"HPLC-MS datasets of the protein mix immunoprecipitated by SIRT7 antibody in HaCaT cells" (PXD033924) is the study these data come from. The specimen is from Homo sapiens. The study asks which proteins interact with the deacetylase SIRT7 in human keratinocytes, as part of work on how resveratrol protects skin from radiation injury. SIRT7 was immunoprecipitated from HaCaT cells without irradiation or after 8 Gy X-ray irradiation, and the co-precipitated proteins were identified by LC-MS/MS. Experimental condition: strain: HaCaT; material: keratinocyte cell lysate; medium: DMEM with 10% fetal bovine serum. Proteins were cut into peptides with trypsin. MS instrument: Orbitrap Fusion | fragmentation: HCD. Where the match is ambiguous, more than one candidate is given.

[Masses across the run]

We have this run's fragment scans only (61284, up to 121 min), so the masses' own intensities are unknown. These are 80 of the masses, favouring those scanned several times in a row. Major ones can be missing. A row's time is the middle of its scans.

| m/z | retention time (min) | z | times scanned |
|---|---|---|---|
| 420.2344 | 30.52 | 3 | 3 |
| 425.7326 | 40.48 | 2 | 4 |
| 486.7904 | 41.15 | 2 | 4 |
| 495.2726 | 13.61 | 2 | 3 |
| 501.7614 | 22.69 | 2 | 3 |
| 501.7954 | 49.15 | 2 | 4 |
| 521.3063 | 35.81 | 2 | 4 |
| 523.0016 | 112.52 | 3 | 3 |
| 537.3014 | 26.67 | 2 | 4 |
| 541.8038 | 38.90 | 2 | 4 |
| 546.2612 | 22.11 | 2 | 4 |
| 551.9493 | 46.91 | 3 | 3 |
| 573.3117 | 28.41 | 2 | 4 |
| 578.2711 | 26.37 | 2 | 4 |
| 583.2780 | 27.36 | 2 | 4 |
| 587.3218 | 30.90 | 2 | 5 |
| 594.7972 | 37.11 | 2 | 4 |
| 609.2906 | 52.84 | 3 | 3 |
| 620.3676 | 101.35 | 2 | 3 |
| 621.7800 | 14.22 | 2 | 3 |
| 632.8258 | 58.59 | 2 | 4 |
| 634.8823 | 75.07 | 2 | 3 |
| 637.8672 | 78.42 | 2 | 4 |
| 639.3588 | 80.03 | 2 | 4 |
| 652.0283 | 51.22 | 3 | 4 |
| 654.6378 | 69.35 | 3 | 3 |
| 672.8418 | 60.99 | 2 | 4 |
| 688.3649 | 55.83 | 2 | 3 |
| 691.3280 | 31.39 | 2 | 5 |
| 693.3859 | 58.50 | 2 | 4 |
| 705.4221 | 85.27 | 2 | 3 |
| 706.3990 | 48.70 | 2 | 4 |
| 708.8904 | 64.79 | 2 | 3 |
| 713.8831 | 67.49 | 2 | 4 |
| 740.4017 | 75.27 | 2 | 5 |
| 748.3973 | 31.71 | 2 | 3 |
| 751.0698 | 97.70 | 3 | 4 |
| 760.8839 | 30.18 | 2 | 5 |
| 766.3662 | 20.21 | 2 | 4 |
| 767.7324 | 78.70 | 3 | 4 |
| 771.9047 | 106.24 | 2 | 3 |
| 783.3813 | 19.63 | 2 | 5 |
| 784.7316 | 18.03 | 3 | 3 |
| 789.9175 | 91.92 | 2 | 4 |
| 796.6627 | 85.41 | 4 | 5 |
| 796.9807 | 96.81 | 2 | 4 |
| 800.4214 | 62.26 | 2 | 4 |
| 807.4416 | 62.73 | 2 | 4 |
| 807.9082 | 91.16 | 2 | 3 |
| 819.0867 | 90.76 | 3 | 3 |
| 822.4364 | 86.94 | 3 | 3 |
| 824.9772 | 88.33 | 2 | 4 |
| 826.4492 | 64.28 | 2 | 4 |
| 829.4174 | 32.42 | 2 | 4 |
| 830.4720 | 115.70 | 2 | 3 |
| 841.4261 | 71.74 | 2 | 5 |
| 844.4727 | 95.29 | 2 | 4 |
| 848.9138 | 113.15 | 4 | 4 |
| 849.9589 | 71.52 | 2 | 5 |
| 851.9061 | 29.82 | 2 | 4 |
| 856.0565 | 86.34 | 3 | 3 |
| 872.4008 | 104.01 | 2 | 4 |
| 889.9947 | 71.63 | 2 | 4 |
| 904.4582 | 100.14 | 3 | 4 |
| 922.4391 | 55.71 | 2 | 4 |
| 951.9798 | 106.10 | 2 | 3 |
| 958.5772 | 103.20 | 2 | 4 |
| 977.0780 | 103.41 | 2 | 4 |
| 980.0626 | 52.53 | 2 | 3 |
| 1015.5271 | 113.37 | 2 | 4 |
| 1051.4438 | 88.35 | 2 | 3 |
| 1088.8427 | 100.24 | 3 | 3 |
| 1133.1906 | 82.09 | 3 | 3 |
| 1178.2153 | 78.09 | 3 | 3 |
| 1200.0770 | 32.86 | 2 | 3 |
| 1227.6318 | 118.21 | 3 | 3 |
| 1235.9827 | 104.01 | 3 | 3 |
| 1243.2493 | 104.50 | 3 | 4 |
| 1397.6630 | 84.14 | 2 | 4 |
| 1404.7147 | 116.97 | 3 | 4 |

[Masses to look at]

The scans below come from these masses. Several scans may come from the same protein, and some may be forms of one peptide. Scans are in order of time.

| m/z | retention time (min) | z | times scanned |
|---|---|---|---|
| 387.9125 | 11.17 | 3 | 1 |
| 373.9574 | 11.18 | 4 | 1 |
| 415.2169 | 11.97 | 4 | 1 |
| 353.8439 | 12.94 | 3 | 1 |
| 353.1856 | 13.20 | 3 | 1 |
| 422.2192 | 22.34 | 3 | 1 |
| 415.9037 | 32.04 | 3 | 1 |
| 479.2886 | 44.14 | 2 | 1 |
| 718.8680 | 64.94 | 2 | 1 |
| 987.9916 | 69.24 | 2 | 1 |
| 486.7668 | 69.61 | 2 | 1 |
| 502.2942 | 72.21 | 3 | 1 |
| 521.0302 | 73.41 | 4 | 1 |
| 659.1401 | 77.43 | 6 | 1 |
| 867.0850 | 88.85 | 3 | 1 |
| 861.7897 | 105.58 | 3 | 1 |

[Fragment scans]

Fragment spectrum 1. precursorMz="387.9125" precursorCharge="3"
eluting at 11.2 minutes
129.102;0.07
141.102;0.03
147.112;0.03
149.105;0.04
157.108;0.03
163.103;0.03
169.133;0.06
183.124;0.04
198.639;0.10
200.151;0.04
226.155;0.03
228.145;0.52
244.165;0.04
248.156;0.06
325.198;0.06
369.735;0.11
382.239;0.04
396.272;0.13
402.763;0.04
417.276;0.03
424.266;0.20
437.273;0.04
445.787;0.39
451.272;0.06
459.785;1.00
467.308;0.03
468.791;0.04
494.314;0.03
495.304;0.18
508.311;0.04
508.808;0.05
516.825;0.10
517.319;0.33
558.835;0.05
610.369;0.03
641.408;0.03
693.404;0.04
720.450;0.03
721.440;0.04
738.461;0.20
Peak labels: 738.461 (y7) | 369.735 (y7^2+) | 424.266 (b4) | 495.304 (b5 +A) | 248.156 (b5^2+) | 157.108 (y1-H2O) | 721.440 (y7-NH3) | 396.272 (a4) | 467.308 (a5) | 382.239 (p-NH3^3+)
Peptide matches:
1. RPLGAAPVPKR, 20%
2. RPLAGAPVPKR, 15%
Two adjacent residues could be the other way round.

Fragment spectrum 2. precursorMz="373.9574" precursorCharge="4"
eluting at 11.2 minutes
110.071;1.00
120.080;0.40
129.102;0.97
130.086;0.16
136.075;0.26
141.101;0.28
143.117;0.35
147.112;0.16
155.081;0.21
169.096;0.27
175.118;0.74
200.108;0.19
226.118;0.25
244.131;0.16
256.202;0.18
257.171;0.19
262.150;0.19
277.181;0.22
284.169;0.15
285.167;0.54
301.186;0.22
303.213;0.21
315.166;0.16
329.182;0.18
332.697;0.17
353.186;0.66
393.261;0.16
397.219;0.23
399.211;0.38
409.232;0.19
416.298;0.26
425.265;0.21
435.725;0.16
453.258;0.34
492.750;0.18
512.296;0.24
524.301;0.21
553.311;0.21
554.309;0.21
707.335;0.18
Peak labels: 175.118 (y1 +R) | 262.150 (y2 +S) | 399.211 (y3 +H) | 200.108 (y3^2+) | 512.296 (y4 +I) | 435.725 (y7^2+ +DDK) | 256.202 (b2 +LK[+14.0157]) | 393.261 (b3 +H) | 524.301 (b4 +M) | 110.071 (immonium H)
Peptide matches:
1. LK[+14.0157]HMVDDKIHSR, 85%
Source protein: DNA-directed RNA polymerase II subunit RPB2 (POLR2B, P30876)

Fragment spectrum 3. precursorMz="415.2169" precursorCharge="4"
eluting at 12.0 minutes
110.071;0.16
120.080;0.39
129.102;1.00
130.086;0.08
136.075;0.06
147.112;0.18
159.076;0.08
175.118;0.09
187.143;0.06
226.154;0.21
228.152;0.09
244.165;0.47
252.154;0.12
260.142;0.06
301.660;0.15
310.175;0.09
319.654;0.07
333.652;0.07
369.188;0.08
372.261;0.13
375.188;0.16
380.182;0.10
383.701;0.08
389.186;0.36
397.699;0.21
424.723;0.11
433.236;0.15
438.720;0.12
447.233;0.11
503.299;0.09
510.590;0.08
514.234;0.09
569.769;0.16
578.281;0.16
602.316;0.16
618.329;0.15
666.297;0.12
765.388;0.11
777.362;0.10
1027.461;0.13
Peak labels: 147.112 (y1 +K) | 244.165 (y2 +P) | 372.261 (y3 +K) | 503.299 (y4 +M) | 252.154 (y4^2+) | 618.329 (y5 +D) | 765.388 (y6 +F) | 510.590 (y13^3+) | 397.699 (b7^2+) | 447.233 (b8^2+ +V) | 578.281 (b10^2+ +FD) | 129.102 (y1-H2O) | 130.086 (y1-NH3) | 226.154 (y2-H2O) | 777.362 (b7-NH3) | 389.186 (b7-NH3^2+) | 438.720 (b8-NH3^2+) | 569.769 (b10-NH3^2+) | 260.142 (int(MK)) | 110.071 (immonium H) | 120.080 (immonium F)
Peptide matches:
1. KGEADRHVFDMKPK, 99%
Source protein: GTP-binding protein 4 (GTPBP4, Q9BZE4)

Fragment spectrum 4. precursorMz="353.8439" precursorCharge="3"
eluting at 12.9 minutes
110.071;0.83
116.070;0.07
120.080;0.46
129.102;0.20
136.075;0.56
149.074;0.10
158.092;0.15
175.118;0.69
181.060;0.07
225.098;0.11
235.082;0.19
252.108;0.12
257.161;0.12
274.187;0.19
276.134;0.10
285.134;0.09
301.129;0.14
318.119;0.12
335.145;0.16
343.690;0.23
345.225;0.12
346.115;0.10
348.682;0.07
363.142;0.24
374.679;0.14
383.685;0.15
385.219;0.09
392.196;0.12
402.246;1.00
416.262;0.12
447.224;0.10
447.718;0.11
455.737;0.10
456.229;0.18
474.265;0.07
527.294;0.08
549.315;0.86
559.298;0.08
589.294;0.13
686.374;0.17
Peak labels: 175.118 (y1 +R) | 274.187 (y2 +V) | 345.225 (y3 +A) | 402.246 (y4 +G) | 549.315 (y5 +F) | 686.374 (y6 +H) | 343.690 (y6^2+) | 158.092 (y1-NH3) | 257.161 (y2-NH3) | 385.219 (y4-NH3) | 392.196 (y7-NH3^2+) | 456.229 (y8-NH3^2+) | 252.108 (int(NH)) | 276.134 (int(FGA)) | 285.134 (int(HF)) | 110.071 (immonium H) | 120.080 (immonium F)
Peptide matches:
1. MQNHFGAVR, 99%
Source protein: Nucleoporin p54 (NUP54, Q7Z3B4)

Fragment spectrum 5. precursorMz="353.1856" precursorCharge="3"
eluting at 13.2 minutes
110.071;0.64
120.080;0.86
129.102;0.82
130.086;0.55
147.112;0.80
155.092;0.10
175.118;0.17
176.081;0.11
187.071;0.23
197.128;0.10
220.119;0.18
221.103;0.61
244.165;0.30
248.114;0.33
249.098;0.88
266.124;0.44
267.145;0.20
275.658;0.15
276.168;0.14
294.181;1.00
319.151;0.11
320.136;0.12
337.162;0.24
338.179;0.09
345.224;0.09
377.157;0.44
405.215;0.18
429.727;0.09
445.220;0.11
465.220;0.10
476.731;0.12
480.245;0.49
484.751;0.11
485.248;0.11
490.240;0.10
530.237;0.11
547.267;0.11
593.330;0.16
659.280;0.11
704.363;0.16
Peak labels: 147.112 (y1 +K) | 294.181 (y2 +F) | 480.245 (y4 +GE) | 593.330 (y5 +L) | 429.727 (y7^2+ +HQ) | 337.162 (b3 +AQH) | 465.220 (b4 +Q) | 129.102 (y1-H2O) | 130.086 (y1-NH3) | 276.168 (y2-H2O) | 405.215 (y3-H2O) | 704.363 (y6-NH3) | 484.751 (y8-H2O^2+) | 485.248 (y8-NH3^2+) | 319.151 (b3-H2O) | 320.136 (b3-NH3) | 187.071 (int(GE)) | 266.124 (int(QH)) | 110.071 (immonium H) | 120.080 (immonium F)
Peptide matches:
1. AQHQLGEFK, 99%
Source protein: Nuclear pore complex protein Nup93 (NUP93, Q8N1F7)

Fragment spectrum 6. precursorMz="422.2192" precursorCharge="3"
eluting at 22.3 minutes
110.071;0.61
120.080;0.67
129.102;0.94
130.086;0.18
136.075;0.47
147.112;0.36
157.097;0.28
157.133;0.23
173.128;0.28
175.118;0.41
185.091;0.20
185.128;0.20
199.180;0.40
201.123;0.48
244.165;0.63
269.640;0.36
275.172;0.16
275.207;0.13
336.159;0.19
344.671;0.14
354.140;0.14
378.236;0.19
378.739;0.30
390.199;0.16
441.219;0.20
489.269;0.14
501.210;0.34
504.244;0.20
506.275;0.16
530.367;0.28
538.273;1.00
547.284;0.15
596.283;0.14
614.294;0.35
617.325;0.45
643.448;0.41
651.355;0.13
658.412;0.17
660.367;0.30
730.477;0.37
Peak labels: 175.118 (y1 +R) | 441.219 (y3 +HE) | 538.273 (y4 +P) | 269.640 (y4^2+) | 651.355 (y5 +L) | 354.140 (b3 +HTD) | 501.210 (b4 +F) | 614.294 (b5 +L) | 596.283 (b5-H2O) | 489.269 (int(DFLL)) | 110.071 (immonium H) | 120.080 (immonium F)
Peptide matches:
1. HTDFLLPHER, 99%
Source protein: Zinc finger protein 318 (ZNF318, Q5VUA4)

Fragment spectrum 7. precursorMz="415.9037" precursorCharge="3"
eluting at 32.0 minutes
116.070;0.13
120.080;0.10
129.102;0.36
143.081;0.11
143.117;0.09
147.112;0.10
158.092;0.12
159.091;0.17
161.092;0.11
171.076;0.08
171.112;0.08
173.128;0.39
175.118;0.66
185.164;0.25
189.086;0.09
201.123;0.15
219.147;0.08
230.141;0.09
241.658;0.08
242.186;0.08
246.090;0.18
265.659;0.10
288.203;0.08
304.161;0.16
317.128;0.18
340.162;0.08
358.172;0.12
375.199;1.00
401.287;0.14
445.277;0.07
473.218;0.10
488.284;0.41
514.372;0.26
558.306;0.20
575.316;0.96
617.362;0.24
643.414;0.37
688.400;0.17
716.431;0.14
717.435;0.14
Peak labels: 175.118 (y1 +R) | 304.161 (y2 +E) | 375.199 (y3 +A) | 488.284 (y4 +I) | 575.316 (y5 +S) | 688.400 (y6 +L) | 242.186 (b2 +LK) | 558.306 (b5 +NMA) | 158.092 (y1-NH3) | 358.172 (y3-NH3) | 173.128 (int(LS-CO)) | 201.123 (int(LS)) | 246.090 (int(NM)) | 317.128 (int(NMA))
Peptide matches:
1. LKNMALSIAER, 99%
Source protein: Nuclear pore complex protein Nup93 (NUP93, Q8N1F7)

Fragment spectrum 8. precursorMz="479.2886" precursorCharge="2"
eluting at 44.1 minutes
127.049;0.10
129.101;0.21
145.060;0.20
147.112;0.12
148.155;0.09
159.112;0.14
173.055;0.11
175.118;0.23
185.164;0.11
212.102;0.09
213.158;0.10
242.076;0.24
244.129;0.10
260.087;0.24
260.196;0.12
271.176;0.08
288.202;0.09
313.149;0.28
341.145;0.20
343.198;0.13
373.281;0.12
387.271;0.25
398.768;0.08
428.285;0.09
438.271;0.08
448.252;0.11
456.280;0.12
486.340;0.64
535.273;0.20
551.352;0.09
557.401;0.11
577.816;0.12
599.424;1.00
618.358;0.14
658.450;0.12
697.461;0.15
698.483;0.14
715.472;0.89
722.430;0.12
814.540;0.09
Peak labels: 175.118 (y1 +R) | 288.202 (y2 +L) | 387.271 (y3 +V) | 486.340 (y4 +V) | 599.424 (y5 +I) | 698.483 (y6 +V) | 173.055 (b2 +GD) | 260.087 (b3 +S) | 271.176 (y2-NH3) | 242.076 (b3-H2O) | 341.145 (b4-H2O) | 145.060 (a2) | 185.164 (int(VI-CO)) | 213.158 (int(VI))
Peptide matches:
1. GDSVIVVLR, 99%
Source protein: Small nuclear ribonucleoprotein Sm D2 (SNRPD2, P62316)
Apparently also in the isolation window: SGVGTALLLK, 2+, precursor 479.80. Ions: 147.112 (y1) | 244.129 (b3) | 260.196 (y2) | 373.281 (y3) | 557.401 (y5) | 658.450 (y6) | 715.472 (y7) | 814.540 (y8)

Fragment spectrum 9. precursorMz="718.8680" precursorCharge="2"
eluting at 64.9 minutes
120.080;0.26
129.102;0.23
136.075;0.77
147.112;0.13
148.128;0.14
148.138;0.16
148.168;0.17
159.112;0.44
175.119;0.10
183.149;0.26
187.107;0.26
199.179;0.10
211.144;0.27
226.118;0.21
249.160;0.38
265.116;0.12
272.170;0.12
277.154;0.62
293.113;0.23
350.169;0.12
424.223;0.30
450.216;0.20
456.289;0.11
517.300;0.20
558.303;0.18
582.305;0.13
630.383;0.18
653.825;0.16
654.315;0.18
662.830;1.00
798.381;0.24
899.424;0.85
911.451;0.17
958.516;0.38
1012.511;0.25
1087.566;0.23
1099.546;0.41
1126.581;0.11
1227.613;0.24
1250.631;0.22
Peak labels: 147.112 (y1 +K) | 517.300 (y4 +EQL) | 630.383 (y5 +L) | 958.516 (y8 +NDV) | 1087.566 (y9 +E) | 1250.631 (y10 +Y) | 187.107 (b2 +SV) | 350.169 (b3 +Y) | 129.102 (y1-H2O) | 159.112 (a2) | 136.075 (immonium Y)
Peptide matches:
1. SVYENDVLEQLK, 99%
Source protein: Regulation of nuclear pre-mRNA domain-containing protein 1A (RPRD1A, Q96P16)
Apparently also in the isolation window: IPQSTLSEFYPR, 2+, precursor 719.37. Ions: 175.119 (y1) | 211.144 (b2) | 272.170 (y2) | 582.305 (y4) | 798.381 (y6) | 1012.511 (y8) | 1099.546 (y9)

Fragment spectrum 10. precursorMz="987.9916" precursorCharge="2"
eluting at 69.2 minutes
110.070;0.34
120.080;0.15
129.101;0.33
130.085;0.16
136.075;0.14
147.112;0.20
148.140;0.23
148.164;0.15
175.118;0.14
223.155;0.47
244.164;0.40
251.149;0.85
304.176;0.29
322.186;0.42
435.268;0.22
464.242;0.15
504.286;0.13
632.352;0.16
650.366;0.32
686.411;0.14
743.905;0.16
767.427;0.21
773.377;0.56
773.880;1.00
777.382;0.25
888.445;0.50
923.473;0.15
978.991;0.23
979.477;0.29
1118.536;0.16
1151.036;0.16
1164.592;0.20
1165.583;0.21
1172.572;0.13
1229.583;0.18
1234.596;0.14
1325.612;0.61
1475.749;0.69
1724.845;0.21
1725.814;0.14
Peak labels: 147.112 (y1 +K) | 244.164 (y2 +P) | 1325.612 (y11) | 251.149 (b2 +HL) | 322.186 (b3 +A) | 435.268 (b4 +L) | 650.366 (b6 +SQ) | 129.101 (y1-H2O) | 130.085 (y1-NH3) | 304.176 (b3-H2O) | 504.286 (b5-H2O) | 632.352 (b6-H2O) | 223.155 (a2) | 979.477 (p-NH3^2+) | 110.070 (immonium H) | 120.080 (immonium F)
Peptide matches:
1. HLALSQPFSFTQQDMPK, 90%
Source protein: Sentrin-specific protease 3 (SENP3, Q9H4L4)

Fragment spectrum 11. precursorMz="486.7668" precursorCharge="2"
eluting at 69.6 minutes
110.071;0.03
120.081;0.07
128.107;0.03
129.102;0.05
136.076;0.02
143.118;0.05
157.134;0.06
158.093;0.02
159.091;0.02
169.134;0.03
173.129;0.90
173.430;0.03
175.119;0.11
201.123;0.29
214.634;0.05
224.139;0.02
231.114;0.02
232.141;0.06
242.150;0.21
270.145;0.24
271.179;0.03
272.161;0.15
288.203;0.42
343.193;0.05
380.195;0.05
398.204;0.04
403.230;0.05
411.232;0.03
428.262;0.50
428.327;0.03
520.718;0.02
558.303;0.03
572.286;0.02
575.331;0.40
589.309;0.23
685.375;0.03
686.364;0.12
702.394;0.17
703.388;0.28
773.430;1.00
Peak labels: 175.119 (y1 +R) | 288.203 (y2 +L) | 575.331 (y4 +C[+71.0371]L) | 703.388 (y5 +Q) | 270.145 (b3 +TAP) | 398.204 (b4 +Q) | 158.093 (y1-NH3) | 271.179 (y2-NH3) | 558.303 (y4-NH3) | 686.364 (y5-NH3) | 380.195 (b4-H2O) | 242.150 (a3)
Peptide matches:
1. TAPQC[+71.0371]LLR, 90%
Source protein: Ubiquitin-conjugating enzyme E2 Z (UBE2Z, Q9H832)

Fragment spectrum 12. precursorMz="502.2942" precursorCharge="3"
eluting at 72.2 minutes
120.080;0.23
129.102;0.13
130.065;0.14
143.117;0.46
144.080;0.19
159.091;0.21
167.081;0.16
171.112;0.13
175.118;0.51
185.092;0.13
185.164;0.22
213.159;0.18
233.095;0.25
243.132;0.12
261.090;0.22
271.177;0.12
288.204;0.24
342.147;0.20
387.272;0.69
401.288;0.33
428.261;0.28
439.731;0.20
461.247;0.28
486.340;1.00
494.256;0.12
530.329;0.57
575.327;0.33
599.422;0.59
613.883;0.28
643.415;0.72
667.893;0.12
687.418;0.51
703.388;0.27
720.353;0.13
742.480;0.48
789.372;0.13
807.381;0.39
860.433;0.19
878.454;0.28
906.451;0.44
Compared with scan 8, this peptide measures about 547.30 Da heavier. The peaks in common include scan 8's y1, y2, y3, y4 and y5. Moved by the same mass: that scan's b2 to 720.353 (b6 here), b3 to 807.381 (b7 here).
Peak labels: 175.118 (y1 +R) | 288.204 (y2 +L) | 387.272 (y3 +V) | 486.340 (y4 +V) | 599.422 (y5 +I) | 613.883 (y11^2+) | 687.418 (y12^2+ +F) | 720.353 (b6) | 807.381 (b7 +S) | 906.451 (b8 +V) | 271.177 (y2-NH3) | 789.372 (b7-H2O) | 878.454 (a8) | 185.164 (int(VI-CO)) | 213.159 (int(VI)) | 120.080 (immonium F)
Peptide matches:
1. MFLRGDSVIVVLR, 99%
Source protein: Small nuclear ribonucleoprotein Sm D2 (SNRPD2, P62316)

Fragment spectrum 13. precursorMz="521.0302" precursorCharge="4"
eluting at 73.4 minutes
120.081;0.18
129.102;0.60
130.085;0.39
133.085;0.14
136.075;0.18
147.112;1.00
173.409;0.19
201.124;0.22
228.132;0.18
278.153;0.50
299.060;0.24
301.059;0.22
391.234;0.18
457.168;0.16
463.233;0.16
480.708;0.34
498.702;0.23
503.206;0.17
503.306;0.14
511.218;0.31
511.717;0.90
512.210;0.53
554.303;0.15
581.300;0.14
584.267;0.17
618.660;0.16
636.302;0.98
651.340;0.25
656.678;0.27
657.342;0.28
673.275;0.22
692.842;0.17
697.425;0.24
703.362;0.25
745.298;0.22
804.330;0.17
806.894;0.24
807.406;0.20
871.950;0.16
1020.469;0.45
Peak labels: 147.112 (y1 +K) | 651.340 (y6) | 463.233 (y8^2+ +HH) | 636.302 (y11^2+ +SQM) | 692.842 (y12^2+ +L) | 806.894 (y14^2+ +DL) | 618.660 (y16^3+ +IK) | 656.678 (y17^3+ +N) | 228.132 (b2 +LN) | 697.425 (b6) | 129.102 (y1-H2O) | 130.085 (y1-NH3) | 584.267 (y10-NH3^2+) | 136.075 (immonium Y)
Peptide matches:
1. LNIKDLLSQMHHYNAGVK, 90%
Source protein: Testis-expressed protein 10 (TEX10, Q9NXF1)

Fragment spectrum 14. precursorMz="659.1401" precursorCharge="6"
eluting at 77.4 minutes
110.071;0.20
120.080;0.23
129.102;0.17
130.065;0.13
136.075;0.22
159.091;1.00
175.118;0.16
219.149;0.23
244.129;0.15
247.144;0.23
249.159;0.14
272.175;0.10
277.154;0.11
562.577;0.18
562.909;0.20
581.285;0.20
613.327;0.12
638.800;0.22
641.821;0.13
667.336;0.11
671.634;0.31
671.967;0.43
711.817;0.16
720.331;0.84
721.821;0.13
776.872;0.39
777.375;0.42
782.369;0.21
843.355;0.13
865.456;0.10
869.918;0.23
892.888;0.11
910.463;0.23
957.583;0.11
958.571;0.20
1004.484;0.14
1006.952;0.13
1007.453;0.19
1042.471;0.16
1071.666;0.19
Peak labels: 175.118 (y1 +R) | 667.336 (y5) | 782.369 (y6 +D) | 910.463 (y7 +K) | 581.285 (y9^2+ +NH) | 638.800 (y10^2+ +D) | 720.331 (y11^2+ +Y) | 776.872 (y12^2+ +L) | 869.918 (y13^2+ +W) | 244.129 (b3 +SGV) | 843.355 (b15^2+) | 562.577 (b15^3+) | 892.888 (b16^2+ +V) | 1006.952 (b18^2+ +LD) | 671.634 (b18^3+) | 1042.471 (b19^2+ +A) | 711.817 (y11-NH3^2+) | 249.159 (int(LY-CO)) | 277.154 (int(LY)) | 110.071 (immonium H) | 136.075 (immonium Y) | 159.091 (immonium W) | 562.909 (b15^3+ 13C) | 671.967 (b18^3+ 13C) | 777.375 (y12^2+ 13C) | 1007.453 (b18^2+ 13C)
Peptide matches:
1. SGVMSEKDHMVTMHDVLDAQWLYDNHKDESYLR, 90%
Source protein: H/ACA ribonucleoprotein complex subunit DKC1 (DKC1, O60832)

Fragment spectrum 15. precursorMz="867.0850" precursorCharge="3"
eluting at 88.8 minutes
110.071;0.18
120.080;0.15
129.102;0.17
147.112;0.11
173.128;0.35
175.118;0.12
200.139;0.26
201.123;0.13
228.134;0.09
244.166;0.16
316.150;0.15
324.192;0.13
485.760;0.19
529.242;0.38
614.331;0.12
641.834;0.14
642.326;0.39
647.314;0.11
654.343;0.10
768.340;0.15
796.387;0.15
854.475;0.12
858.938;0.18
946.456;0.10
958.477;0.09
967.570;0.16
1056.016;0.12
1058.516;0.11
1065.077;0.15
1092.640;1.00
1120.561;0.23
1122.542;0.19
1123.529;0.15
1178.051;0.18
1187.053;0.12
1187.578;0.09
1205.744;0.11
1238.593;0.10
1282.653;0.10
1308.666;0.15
Peak labels: 175.118 (y1 +R) | 647.314 (y6) | 946.456 (y9 +ADL) | 1308.666 (y12 +SKF) | 1122.542 (y19^2+) | 228.134 (b2 +NL) | 1178.051 (y20-NH3^2+) | 200.139 (a2) | 120.080 (immonium F)
Peptide matches:
1. NLQEAEEWYKSKFADLSEAANR, 90%
Source protein: Vimentin (VIM, P08670)

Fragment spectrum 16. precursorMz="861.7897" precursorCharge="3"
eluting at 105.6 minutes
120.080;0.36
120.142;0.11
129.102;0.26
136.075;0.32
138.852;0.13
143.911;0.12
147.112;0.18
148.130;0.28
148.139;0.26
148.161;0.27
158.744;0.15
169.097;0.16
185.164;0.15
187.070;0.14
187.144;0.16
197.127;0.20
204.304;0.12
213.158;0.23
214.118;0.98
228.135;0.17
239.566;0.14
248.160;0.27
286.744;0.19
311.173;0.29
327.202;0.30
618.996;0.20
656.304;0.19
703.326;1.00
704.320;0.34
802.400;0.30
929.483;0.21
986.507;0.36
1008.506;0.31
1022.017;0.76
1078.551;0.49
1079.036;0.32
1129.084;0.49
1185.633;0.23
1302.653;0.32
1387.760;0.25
Peak labels: 147.112 (y1 +K) | 248.160 (y2 +T) | 703.326 (y6) | 802.400 (y7 +V) | 1302.653 (y12) | 986.507 (y18^2+) | 1022.017 (y19^2+ +A) | 1078.551 (y20^2+ +L) | 1129.084 (y21^2+ +T) | 1185.633 (y22^2+ +L) | 214.118 (b2 +VN) | 327.202 (b3 +L) | 129.102 (y1-H2O) | 187.070 (int(AD)) | 197.127 (int(VP)) | 228.135 (int(NL)) | 311.173 (int(VPN))
Peptide matches:
1. VNLTLADLEQLAGSDLKVPNEDTK, 90%
Source protein: Nucleolar protein 8 (NOL8, Q76FK4)

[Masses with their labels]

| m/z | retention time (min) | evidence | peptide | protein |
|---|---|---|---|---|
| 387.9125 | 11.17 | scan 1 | RPLGAAPVPKR (only a guess) | - |
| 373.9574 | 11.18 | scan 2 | LK[+14.0157]HMVDDKIHSR | POLR2B |
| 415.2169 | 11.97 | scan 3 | KGEADRHVFDMKPK | GTPBP4 |
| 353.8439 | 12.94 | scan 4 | MQNHFGAVR | NUP54 |
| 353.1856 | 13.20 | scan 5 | AQHQLGEFK | NUP93 |
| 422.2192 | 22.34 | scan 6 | HTDFLLPHER | ZNF318 |
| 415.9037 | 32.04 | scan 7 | LKNMALSIAER | NUP93 |
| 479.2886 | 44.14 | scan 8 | GDSVIVVLR | SNRPD2 |
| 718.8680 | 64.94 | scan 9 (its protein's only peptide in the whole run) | SVYENDVLEQLK | RPRD1A (rests on one peptide) |
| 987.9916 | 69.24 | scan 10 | HLALSQPFSFTQQDMPK | SENP3 |
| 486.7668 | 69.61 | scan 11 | TAPQC[+71.0371]LLR | UBE2Z |
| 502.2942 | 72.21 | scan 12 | MFLRGDSVIVVLR | SNRPD2 |
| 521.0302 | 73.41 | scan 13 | LNIKDLLSQMHHYNAGVK | TEX10 |
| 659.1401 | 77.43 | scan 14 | SGVMSEKDHMVTMHDVLDAQWLYDNHKDESYLR | DKC1 |
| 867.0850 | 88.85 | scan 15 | NLQEAEEWYKSKFADLSEAANR | VIM |
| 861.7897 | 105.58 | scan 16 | VNLTLADLEQLAGSDLKVPNEDTK | NOL8 |

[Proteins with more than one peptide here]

- Scans 5 and 7: 2 peptides of Nuclear pore complex protein Nup93 (NUP93, Q8N1F7). These scans cover residues 341-349 and 663-673 of its 819 residues.
- Scans 8 and 12: 2 peptides of Small nuclear ribonucleoprotein Sm D2 (SNRPD2, P62316). These scans cover residues 99-111 of its 118 residues.